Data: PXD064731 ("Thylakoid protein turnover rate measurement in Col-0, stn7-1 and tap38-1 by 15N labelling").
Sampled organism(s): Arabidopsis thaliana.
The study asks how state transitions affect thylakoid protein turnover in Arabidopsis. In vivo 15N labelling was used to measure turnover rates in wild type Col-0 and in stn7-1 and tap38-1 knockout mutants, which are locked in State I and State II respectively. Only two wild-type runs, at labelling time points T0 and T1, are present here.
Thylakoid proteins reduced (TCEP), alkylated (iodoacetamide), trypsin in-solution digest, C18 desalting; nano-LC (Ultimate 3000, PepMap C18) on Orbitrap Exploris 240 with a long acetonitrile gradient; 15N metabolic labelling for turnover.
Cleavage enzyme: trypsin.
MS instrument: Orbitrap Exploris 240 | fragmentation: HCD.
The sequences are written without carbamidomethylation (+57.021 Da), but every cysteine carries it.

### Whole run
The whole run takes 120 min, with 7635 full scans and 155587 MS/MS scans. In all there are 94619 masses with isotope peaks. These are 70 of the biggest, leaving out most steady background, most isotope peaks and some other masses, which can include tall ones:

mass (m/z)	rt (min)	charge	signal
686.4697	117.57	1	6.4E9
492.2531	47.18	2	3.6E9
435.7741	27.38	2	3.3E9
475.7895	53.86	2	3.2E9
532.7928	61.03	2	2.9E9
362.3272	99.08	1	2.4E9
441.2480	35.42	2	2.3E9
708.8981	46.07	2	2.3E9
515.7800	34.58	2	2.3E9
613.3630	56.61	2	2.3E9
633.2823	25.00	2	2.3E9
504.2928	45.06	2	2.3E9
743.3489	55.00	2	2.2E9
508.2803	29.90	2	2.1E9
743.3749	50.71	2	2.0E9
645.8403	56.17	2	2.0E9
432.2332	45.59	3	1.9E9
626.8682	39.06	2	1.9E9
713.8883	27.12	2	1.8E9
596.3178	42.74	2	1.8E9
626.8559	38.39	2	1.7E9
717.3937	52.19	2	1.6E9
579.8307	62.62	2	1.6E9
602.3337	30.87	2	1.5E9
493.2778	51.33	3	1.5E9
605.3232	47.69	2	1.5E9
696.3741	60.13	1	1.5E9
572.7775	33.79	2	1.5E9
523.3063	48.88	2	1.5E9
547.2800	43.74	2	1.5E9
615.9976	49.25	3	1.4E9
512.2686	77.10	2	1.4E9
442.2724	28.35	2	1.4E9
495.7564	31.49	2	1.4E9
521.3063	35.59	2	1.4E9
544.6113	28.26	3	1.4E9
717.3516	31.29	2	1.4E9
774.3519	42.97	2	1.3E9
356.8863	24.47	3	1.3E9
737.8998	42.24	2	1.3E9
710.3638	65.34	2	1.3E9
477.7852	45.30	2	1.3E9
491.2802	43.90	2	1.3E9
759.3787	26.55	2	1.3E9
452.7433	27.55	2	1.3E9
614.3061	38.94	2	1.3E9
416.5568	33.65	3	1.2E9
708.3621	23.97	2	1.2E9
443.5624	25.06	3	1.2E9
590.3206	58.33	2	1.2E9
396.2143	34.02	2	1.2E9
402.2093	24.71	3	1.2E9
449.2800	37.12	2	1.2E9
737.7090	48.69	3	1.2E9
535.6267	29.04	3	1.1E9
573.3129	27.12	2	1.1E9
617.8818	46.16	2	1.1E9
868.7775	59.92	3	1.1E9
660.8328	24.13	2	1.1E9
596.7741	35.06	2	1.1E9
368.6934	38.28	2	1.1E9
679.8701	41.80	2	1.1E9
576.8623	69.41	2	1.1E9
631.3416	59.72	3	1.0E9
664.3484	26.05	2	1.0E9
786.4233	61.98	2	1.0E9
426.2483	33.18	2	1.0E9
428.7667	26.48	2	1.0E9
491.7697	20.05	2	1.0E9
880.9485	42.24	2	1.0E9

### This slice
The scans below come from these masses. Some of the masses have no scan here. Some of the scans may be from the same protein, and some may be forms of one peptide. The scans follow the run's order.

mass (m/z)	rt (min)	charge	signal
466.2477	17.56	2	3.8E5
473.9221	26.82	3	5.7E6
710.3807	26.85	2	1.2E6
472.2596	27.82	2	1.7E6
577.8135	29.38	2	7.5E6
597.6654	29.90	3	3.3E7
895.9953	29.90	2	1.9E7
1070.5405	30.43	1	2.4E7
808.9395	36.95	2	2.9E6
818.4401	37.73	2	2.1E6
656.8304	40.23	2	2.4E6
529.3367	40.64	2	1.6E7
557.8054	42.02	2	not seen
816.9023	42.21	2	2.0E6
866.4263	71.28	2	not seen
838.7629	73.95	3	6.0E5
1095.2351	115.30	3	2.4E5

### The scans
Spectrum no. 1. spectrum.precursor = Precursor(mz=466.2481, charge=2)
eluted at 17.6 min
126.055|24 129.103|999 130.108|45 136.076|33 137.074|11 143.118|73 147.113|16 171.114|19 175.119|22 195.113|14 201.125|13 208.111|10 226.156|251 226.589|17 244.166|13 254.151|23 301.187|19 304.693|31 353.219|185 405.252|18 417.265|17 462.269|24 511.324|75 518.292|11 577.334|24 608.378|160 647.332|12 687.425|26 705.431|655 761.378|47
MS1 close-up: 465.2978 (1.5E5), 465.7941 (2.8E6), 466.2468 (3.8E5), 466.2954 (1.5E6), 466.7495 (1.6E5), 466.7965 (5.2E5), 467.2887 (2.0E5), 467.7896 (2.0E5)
Likeliest peptide: AVNEETIR
Chance of being right: 75%
Other contenders: something unlisted (prob. 25%)
From: Adenylosuccinate lyase (At4g18440, Q8RY94), if the peptide is right
Fragment annotation: 143.118 (a2) | 171.114 (b2) | 175.119 (y1) | 518.292 (y4) | 647.332 (y5) | 761.378 (y6)

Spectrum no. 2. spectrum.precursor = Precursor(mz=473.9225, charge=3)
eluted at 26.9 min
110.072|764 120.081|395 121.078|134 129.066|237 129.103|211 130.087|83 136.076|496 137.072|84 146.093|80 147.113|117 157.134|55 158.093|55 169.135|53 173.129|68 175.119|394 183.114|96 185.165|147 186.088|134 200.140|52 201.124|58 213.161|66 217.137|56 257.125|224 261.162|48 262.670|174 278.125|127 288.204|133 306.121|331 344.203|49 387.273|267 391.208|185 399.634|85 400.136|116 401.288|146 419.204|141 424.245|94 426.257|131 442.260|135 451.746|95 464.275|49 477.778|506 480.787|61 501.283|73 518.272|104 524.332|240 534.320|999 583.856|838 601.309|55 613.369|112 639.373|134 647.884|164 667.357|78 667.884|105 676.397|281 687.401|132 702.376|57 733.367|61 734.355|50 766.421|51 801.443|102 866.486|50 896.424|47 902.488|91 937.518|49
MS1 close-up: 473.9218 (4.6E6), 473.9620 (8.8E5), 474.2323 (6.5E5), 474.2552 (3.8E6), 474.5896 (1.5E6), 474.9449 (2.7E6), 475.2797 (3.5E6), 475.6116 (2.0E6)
Likeliest peptide: (pyro)-QGHIVTNYHVIR
Chance of being right: 99%
Other contenders: nothing close
From: Protease Do-like 1, chloroplastic (DEGP1, O22609)
Fragment annotation: 110.072 (Imm-H) | 136.076 (Imm-Y) | 158.093 (y1-17) | 175.119 (y1) | 262.670 (y4(2+)) | 278.125 (a3) | 288.204 (y2) | 306.121 (b3) | 344.203 (y5(2+)) | 387.273 (y3) | 391.208 (a4) | 419.204 (b4) | 451.746 (y7(2+)) | 501.283 (y8(2+)) | 518.272 (b5) | 524.332 (y4) | 601.309 (b6-18) | 687.401 (y5) | 733.367 (b7) | 801.443 (y6) | 896.424 (b8) | 902.488 (y7)

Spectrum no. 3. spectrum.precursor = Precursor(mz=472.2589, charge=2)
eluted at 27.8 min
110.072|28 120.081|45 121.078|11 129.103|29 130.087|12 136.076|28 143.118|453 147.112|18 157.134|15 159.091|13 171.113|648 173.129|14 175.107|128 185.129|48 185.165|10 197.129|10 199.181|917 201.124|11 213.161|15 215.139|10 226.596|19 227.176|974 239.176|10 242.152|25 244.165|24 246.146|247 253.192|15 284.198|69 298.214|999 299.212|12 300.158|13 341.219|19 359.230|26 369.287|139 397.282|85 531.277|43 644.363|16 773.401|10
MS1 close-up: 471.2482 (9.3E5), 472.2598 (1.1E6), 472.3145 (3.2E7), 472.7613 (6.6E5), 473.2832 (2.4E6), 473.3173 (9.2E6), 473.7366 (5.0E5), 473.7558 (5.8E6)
Likeliest peptide: GLELPSEAK
Chance of being right: 99%
Other contenders: nothing close
From: Adenylosuccinate lyase (At4g18440, Q8RY94)
Fragment annotation: 129.103 (y1-18) | 130.087 (y1-17) | 143.118 (a2) | 147.112 (y1) | 171.113 (b2) | 201.124 (y2-17) | 300.158 (b3) | 531.277 (y5) | 644.363 (y6) | 773.401 (y7)

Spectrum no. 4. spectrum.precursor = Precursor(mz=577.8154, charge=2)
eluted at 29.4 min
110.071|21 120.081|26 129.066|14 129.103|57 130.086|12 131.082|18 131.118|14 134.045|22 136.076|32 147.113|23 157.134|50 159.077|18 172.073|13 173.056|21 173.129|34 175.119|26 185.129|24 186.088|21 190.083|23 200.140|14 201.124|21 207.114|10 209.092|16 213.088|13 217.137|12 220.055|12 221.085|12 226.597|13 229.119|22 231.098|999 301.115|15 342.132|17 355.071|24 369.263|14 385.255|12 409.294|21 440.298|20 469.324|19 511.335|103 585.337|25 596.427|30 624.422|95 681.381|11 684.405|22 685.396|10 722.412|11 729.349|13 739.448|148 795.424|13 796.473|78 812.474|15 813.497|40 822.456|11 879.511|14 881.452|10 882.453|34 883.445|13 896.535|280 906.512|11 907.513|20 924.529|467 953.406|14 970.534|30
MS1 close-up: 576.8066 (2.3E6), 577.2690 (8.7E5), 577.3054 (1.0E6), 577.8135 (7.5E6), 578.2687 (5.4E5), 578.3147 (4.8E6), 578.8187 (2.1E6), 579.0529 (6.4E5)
Likeliest peptide: RLVAAIDGQPD
Chance of being right: 99%
Other contenders: nothing close
From: UPF0603 protein At1g54780, chloroplastic (At1g54780, Q9ZVL6)
Fragment annotation: 134.045 (y1) | 157.134 (internal-AI-28) | 173.056 (internal-DG) | 185.129 (internal-AI) | 186.088 (internal-GQ) | 201.124 (internal-ID-28) | 213.088 (y2-18) | 229.119 (internal-ID) | 231.098 (y2) | 301.115 (internal-DGQ) | 342.132 (y3-17) | 369.263 (b3) | 440.298 (b4) | 511.335 (b5) | 596.427 (a6) | 624.422 (b6) | 739.448 (b7) | 796.473 (b8) | 896.535 (a9) | 906.512 (b9-18) | 924.529 (b9)

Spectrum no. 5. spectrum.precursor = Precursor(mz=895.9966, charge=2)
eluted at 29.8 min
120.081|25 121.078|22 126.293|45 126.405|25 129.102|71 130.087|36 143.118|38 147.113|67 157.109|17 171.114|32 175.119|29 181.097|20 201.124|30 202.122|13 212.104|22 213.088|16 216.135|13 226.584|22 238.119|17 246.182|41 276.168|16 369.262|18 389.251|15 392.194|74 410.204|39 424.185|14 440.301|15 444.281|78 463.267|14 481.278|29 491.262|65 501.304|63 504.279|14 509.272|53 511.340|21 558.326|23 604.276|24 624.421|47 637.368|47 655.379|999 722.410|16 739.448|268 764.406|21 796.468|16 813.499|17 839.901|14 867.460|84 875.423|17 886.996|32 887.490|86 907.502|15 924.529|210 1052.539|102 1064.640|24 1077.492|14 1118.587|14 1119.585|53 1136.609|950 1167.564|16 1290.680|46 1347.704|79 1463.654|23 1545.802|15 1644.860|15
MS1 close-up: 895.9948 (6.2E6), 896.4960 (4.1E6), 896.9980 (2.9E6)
Compared with scan 4, this peptide measures about 636.36 Da heavier. The peaks in common include that scan's b3, b4, b5, b6, b7, b8 and b9. Moved by the same mass: that scan's y2 to 867.460 (y9 here).
Likeliest peptide: RLVAAIDGQPDPGGPTVK
Chance of being right: 99%
Other contenders: nothing close
From: UPF0603 protein At1g54780, chloroplastic (At1g54780, Q9ZVL6)
Fragment annotation: 129.102 (y1-18) | 130.087 (y1-17) | 143.118 (internal-VA-28) | 147.113 (y1) | 171.114 (internal-VA) | 201.124 (internal-TV) | 212.104 (internal-PGG) | 213.088 (internal-PD) | 246.182 (y2) | 369.262 (b3) | 410.204 (internal-PGGPT) | 424.185 (internal-PDPGG) | 440.301 (b4) | 444.281 (y4) | 501.304 (y5) | 509.272 (internal-PGGPTV) | 511.340 (b5) | 558.326 (y6) | 624.421 (b6) | 637.368 (y7-18) | 655.379 (y7) | 739.448 (b7) | 764.406 (b16-18(2+)) | 796.468 (b8) | 867.460 (y9) | 886.996 (p-18(2+)) | 907.502 (b9-17) | 924.529 (b9) | 1052.539 (y11) | 1119.585 (b11-17) | 1136.609 (b11) | 1167.564 (y12) | 1290.680 (b13) | 1347.704 (b14) | 1545.802 (b16)

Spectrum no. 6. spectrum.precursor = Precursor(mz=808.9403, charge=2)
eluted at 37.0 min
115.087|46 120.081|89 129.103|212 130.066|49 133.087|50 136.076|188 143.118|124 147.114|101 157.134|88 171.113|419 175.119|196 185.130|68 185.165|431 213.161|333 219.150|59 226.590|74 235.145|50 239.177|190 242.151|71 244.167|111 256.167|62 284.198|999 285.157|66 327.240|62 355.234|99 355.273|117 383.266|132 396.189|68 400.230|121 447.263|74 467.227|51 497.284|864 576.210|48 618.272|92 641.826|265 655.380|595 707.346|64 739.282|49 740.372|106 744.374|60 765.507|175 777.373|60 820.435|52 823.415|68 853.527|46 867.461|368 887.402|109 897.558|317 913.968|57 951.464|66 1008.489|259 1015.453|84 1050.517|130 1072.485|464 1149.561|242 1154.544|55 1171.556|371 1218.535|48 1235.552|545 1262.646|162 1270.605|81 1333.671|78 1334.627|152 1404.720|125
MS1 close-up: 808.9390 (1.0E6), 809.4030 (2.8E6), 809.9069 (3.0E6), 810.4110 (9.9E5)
Likeliest peptide: LVAAID(-h2o)GQPDPGGPTVK
Chance of being right: 40%
Other contenders: something unlisted (prob. 60%)
From: UPF0603 protein At1g54780, chloroplastic (At1g54780, Q9ZVL6), if the peptide is right
Fragment annotation: 129.103 (y1-18) | 147.114 (y1) | 185.165 (a2) | 213.161 (b2) | 242.151 (internal-VAA) | 256.167 (internal-AAI) | 284.198 (b3) | 327.240 (a4) | 355.234 (b4) | 396.189 (internal-ID(-h2o)GQ) | 655.380 (y7) | 867.461 (y9) | 1149.561 (y12) | 1262.646 (y13) | 1333.671 (y14) | 1404.720 (y15)

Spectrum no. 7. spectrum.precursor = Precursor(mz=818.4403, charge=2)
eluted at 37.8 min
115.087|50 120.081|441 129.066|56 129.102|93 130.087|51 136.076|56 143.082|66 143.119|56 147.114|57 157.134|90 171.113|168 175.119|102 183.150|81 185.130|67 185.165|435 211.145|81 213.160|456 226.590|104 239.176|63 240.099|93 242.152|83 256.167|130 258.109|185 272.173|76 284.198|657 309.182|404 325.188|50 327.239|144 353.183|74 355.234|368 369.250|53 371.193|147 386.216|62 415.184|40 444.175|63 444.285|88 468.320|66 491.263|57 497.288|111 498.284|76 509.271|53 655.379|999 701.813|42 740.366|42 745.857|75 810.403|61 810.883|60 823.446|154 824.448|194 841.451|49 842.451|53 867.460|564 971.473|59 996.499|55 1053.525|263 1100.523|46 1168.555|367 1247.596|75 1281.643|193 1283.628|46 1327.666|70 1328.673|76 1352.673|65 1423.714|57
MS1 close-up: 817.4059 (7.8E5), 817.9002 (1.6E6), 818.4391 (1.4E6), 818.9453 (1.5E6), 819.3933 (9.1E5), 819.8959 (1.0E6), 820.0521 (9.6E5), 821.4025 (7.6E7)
Compared with scan 5, the neutral mass is about 155.11 Da lighter. Recurring here: that scan's y1, y4, y7 and y9.
Likeliest peptide: LVAAIDGQ(deam)PDPGGPTVK
Chance of being right: 99%
Other contenders: nothing close
From: UPF0603 protein At1g54780, chloroplastic (At1g54780, Q9ZVL6)
Fragment annotation: 115.087 (internal-AA-28) | 129.102 (y1-18) | 130.087 (y1-17) | 143.082 (internal-AA) | 143.119 (internal-VA-28) | 147.114 (y1) | 157.134 (internal-AI-28) | 171.113 (internal-VA) | 185.130 (internal-AI) | 185.165 (a2) | 213.160 (b2) | 242.152 (internal-VAA) | 256.167 (internal-AAI) | 284.198 (b3) | 327.239 (a4) | 355.234 (b4) | 371.193 (internal-AAID) | 415.184 (internal-IDGQ(deam)) | 444.285 (y4) | 468.320 (b5) | 509.271 (internal-PGGPTV) | 655.379 (y7) | 867.460 (y9) | 996.499 (y10) | 1053.525 (y11) | 1168.555 (y12) | 1281.643 (y13) | 1352.673 (y14) | 1423.714 (y15)

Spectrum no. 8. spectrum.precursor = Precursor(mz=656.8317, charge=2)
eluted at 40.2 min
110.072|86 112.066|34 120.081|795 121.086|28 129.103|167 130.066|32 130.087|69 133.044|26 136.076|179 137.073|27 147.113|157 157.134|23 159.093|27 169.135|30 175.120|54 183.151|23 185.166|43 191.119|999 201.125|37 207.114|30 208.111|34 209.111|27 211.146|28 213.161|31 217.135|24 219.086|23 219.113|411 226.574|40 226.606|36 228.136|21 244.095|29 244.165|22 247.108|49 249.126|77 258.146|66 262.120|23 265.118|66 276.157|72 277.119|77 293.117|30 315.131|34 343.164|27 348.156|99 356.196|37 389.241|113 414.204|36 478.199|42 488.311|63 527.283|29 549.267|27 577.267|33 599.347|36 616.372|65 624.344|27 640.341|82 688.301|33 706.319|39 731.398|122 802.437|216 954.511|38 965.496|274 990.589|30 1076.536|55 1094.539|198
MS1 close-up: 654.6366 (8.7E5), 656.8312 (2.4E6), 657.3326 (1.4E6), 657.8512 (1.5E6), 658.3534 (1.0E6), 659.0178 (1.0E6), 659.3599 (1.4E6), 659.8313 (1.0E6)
Likeliest peptide: AFEYADQVLEK
Chance of being right: 99%
Other contenders: nothing close
From: UPF0603 protein At1g54780, chloroplastic (At1g54780, Q9ZVL6)
Fragment annotation: 120.081 (Imm-F) | 121.086 (Imm-F 13C) | 129.103 (y1-18) | 130.087 (y1-17) | 136.076 (Imm-Y) | 147.113 (y1) | 185.166 (internal-VL-28) | 191.119 (a2) | 213.161 (internal-VL) | 219.113 (b2) | 228.136 (internal-QV) | 244.095 (internal-DQ) | 249.126 (internal-FE-28) | 258.146 (y2-18) | 265.118 (internal-EY-28) | 276.157 (y2) | 277.119 (internal-FE) | 293.117 (internal-EY) | 315.131 (internal-ADQ) | 343.164 (internal-DQV) | 348.156 (b3) | 389.241 (y3) | 414.204 (internal-ADQV) | 478.199 (internal-YADQ) | 488.311 (y4) | 599.347 (y5-17) | 616.372 (y5) | 731.398 (y6) | 802.437 (y7) | 965.496 (y8) | 1076.536 (y9-18) | 1094.539 (y9)

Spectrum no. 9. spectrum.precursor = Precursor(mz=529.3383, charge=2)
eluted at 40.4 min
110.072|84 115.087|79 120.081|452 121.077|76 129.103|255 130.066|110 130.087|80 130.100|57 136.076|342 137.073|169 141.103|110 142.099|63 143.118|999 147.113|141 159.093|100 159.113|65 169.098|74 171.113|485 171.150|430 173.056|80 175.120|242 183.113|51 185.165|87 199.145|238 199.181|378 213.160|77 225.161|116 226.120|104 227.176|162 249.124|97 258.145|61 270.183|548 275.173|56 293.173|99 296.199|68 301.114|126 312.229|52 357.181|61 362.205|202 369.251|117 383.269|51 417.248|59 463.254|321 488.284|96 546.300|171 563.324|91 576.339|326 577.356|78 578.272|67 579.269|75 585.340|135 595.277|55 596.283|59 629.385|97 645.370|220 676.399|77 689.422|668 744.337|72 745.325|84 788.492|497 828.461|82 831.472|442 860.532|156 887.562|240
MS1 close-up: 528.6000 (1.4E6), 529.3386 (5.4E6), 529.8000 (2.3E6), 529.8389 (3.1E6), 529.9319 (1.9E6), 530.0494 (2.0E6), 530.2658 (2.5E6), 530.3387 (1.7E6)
Likeliest peptide: GIVVLITSQK
Chance of being right: 99%
Other contenders: nothing close
From: UPF0603 protein At1g54780, chloroplastic (At1g54780, Q9ZVL6)
Fragment annotation: 129.103 (y1-18) | 130.087 (y1-17) | 143.118 (a2) | 147.113 (y1) | 171.113 (b2) | 171.150 (internal-VV-28) | 185.165 (internal-IV-28) | 199.145 (internal-VV) | 199.181 (internal-LI-28) | 213.160 (internal-IV) | 227.176 (internal-LI) | 258.145 (y2-17) | 270.183 (b3) | 275.173 (y2) | 312.229 (internal-IVV) | 362.205 (y3) | 369.251 (b4) | 463.254 (y4) | 576.339 (y5) | 689.422 (y6) | 788.492 (y7) | 887.562 (y8)

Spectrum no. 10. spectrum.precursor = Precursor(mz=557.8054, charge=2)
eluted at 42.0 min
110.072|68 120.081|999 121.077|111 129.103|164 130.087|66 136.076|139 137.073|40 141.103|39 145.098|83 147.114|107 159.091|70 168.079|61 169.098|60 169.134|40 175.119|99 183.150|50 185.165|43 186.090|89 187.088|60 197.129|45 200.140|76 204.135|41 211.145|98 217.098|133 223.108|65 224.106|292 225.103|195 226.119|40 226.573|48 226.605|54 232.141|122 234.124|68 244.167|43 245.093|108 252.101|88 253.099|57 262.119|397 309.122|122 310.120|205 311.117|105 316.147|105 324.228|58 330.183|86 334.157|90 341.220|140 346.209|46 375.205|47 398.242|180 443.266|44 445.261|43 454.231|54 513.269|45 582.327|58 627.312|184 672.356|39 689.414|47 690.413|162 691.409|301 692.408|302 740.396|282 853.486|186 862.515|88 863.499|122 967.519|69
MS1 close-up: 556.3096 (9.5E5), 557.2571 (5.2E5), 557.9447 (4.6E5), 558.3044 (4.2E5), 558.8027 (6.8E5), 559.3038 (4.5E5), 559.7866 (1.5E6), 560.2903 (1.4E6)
Likeliest peptide: FNILNDGPPK
Chance of being right: 99%
Other contenders: nothing close
From: UPF0603 protein At1g54780, chloroplastic (At1g54780, Q9ZVL6)
Fragment annotation: 120.081 (Imm-F) | 129.103 (y1-18) | 130.087 (y1-17) | 147.114 (y1) | 234.124 (a2) | 244.167 (y2) | 245.093 (b2-17) | 262.119 (b2) | 341.220 (y3) | 375.205 (b3) | 398.242 (y4) | 513.269 (y5) | 627.312 (y6) | 740.396 (y7) | 853.486 (y8) | 967.519 (y9)

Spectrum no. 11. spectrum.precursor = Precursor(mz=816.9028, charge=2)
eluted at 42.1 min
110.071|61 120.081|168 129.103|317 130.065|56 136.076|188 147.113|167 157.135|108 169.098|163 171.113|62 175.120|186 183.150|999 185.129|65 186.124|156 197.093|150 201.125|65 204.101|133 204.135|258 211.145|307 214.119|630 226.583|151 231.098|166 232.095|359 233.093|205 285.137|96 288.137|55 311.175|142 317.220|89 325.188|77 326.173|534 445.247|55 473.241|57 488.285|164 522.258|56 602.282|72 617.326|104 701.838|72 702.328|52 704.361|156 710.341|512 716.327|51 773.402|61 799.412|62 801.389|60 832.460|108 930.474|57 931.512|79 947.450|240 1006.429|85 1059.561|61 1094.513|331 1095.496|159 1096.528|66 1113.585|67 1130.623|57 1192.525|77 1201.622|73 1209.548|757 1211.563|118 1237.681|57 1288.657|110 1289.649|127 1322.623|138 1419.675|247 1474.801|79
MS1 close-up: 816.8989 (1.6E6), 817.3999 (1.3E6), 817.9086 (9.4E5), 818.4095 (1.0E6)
Likeliest peptide: VNPIDFENSEGNLGK
Chance of being right: 99%
Other contenders: nothing close
From: Adenylosuccinate lyase (At4g18440, Q8RY94)
Fragment annotation: 120.081 (Imm-F) | 129.103 (y1-18) | 147.113 (y1) | 171.113 (internal-LG) | 183.150 (internal-PI-28) | 186.124 (a2) | 197.093 (b2-17) | 204.135 (y2) | 211.145 (internal-PI) | 214.119 (b2) | 311.175 (b3) | 317.220 (y3) | 325.188 (internal-NPI) | 326.173 (internal-PID) | 473.241 (internal-PIDF) | 488.285 (y5) | 522.258 (b5-17) | 602.282 (internal-PIDFE) | 617.326 (y6) | 701.838 (y13-17(2+)) | 704.361 (y7) | 710.341 (y13(2+)) | 716.327 (internal-PIDFEN) | 801.389 (y8-17) | 947.450 (y9) | 1094.513 (y10) | 1192.525 (y11-17) | 1209.548 (y11) | 1322.623 (y12) | 1419.675 (y13)

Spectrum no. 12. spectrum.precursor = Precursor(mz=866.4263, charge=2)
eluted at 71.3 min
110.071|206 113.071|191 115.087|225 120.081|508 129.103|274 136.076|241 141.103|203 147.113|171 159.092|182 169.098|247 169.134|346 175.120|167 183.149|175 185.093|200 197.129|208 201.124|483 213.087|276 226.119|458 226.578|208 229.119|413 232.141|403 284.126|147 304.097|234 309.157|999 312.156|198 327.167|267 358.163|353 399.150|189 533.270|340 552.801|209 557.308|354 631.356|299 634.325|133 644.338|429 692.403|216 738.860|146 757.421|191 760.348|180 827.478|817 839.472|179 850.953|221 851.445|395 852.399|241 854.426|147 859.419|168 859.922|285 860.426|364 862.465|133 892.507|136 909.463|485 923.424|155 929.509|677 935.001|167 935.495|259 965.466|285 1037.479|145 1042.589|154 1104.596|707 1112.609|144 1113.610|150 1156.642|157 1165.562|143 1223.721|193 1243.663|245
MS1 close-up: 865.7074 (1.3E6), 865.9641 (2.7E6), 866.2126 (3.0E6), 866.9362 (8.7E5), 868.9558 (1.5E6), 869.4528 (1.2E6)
Likeliest peptide: DLEMSNLTALSPLDGR
Chance of being right: 90%
Other contenders: nothing close
From: Adenylosuccinate lyase (At4g18440, Q8RY94)
Fragment annotation: 175.120 (y1) | 201.124 (a2) | 229.119 (b2) | 232.141 (y2) | 358.163 (b3) | 557.308 (y5) | 644.338 (y6) | 757.421 (y7) | 929.509 (y9) | 1042.589 (y10) | 1156.642 (y11) | 1243.663 (y12)

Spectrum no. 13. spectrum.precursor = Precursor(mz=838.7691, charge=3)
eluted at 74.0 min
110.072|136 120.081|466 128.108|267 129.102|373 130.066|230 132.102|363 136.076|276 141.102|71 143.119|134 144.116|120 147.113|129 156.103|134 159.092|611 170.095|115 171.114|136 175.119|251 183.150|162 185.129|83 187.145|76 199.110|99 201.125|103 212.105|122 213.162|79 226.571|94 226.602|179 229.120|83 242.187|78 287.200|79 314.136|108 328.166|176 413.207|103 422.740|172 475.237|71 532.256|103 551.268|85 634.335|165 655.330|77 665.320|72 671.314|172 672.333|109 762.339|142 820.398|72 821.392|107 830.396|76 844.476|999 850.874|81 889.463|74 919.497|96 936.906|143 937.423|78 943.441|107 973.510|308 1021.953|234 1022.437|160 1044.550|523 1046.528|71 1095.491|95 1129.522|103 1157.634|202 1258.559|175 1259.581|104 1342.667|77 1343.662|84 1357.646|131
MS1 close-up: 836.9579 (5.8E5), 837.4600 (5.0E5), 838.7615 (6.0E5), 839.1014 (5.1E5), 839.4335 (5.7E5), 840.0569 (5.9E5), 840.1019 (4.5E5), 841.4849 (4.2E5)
Likeliest peptide: LKEDLDDNWEVLAEPIQTVMR
Chance of being right: 90%
Other contenders: nothing close
From: Adenylosuccinate lyase (At4g18440, Q8RY94)
Fragment annotation: 159.092 (Imm-W) | 175.119 (y1) | 242.187 (b2) | 422.740 (y7(2+)) | 634.335 (y5) | 844.476 (y7) | 943.441 (b8) | 973.510 (y8) | 1044.550 (y9) | 1046.528 (b18-18(2+)) | 1129.522 (b9) | 1157.634 (y10) | 1258.559 (b10) | 1357.646 (b11)

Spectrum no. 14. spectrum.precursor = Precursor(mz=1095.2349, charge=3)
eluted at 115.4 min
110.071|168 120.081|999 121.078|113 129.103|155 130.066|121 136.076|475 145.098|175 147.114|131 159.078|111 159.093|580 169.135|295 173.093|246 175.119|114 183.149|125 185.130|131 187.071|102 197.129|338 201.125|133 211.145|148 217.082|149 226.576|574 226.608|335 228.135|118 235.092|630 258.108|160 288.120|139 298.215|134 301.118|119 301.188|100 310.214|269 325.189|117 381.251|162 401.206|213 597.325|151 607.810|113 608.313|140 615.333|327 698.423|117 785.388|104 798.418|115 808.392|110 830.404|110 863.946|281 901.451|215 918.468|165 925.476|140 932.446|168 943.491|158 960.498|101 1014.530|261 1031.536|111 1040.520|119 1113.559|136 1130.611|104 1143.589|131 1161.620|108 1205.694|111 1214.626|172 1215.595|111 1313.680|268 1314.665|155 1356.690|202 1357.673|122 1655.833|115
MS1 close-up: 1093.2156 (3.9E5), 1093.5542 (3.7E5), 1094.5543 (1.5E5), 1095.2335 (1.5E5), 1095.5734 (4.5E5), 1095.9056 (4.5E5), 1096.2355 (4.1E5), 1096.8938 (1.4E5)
Likeliest peptide: EGAITGGPAFIEAVGENILDATVSENLPVLATD
Chance of being right: 90%
Other contenders: nothing close
From: UPF0603 protein At1g54780, chloroplastic (At1g54780, Q9ZVL6)
Fragment annotation: 120.081 (Imm-F) | 159.078 (a2) | 187.071 (b2) | 217.082 (y2-18) | 228.135 (internal-AVG) | 235.092 (y2) | 258.108 (b3) | 288.120 (y3-18) | 301.118 (internal-GEN) | 310.214 (internal-LPV) | 325.189 (internal-NLP) | 381.251 (internal-PVLA) | 401.206 (y4-18) | 597.325 (y6-18) | 615.333 (y6) | 901.451 (b10) | 1014.530 (b11) | 1040.520 (y10-18) | 1143.589 (b12) | 1214.626 (b13) | 1313.680 (b14)

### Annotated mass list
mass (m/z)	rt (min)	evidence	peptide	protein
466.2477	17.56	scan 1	AVNEETIR (uncertain)	Adenylosuccinate lyase (Q8RY94), if the peptide is right
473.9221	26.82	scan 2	(pyro)-QGHIVTNYHVIR	DEGP1
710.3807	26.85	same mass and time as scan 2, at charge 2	(pyro)-QGHIVTNYHVIR	DEGP1
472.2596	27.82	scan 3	GLELPSEAK	Adenylosuccinate lyase (Q8RY94)
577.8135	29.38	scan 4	RLVAAIDGQPD	At1g54780
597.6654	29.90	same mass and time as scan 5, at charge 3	RLVAAIDGQPDPGGPTVK	At1g54780
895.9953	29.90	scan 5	RLVAAIDGQPDPGGPTVK	At1g54780
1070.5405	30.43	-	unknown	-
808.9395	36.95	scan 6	LVAAID(-h2o)GQPDPGGPTVK (only a guess)	At1g54780, if the peptide is right
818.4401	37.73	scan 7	LVAAIDGQ(deam)PDPGGPTVK	At1g54780
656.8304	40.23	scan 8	AFEYADQVLEK	At1g54780
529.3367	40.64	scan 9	GIVVLITSQK	At1g54780
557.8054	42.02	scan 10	FNILNDGPPK	At1g54780
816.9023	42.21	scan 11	VNPIDFENSEGNLGK	Adenylosuccinate lyase (Q8RY94)
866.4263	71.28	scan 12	DLEMSNLTALSPLDGR	Adenylosuccinate lyase (Q8RY94)
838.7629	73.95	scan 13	LKEDLDDNWEVLAEPIQTVMR	Adenylosuccinate lyase (Q8RY94)
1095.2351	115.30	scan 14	EGAITGGPAFIEAVGENILDATVSENLPVLATD	At1g54780

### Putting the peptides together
- Scans 3, 11, 12 and 13: 4 peptides of Adenylosuccinate lyase (At4g18440, Q8RY94). These scans cover residues 73-88, 375-389, 447-467 and 498-506 of its 536 residues. Scan 1 may belong here too.
- Scans 4, 5, 7, 8, 9, 10 and 14: 7 peptides of UPF0603 protein At1g54780, chloroplastic (At1g54780, Q9ZVL6). These scans cover residues 87-96, 144-154, 166-208 and 221-238 of its 285 residues. Scan 6 may belong here too.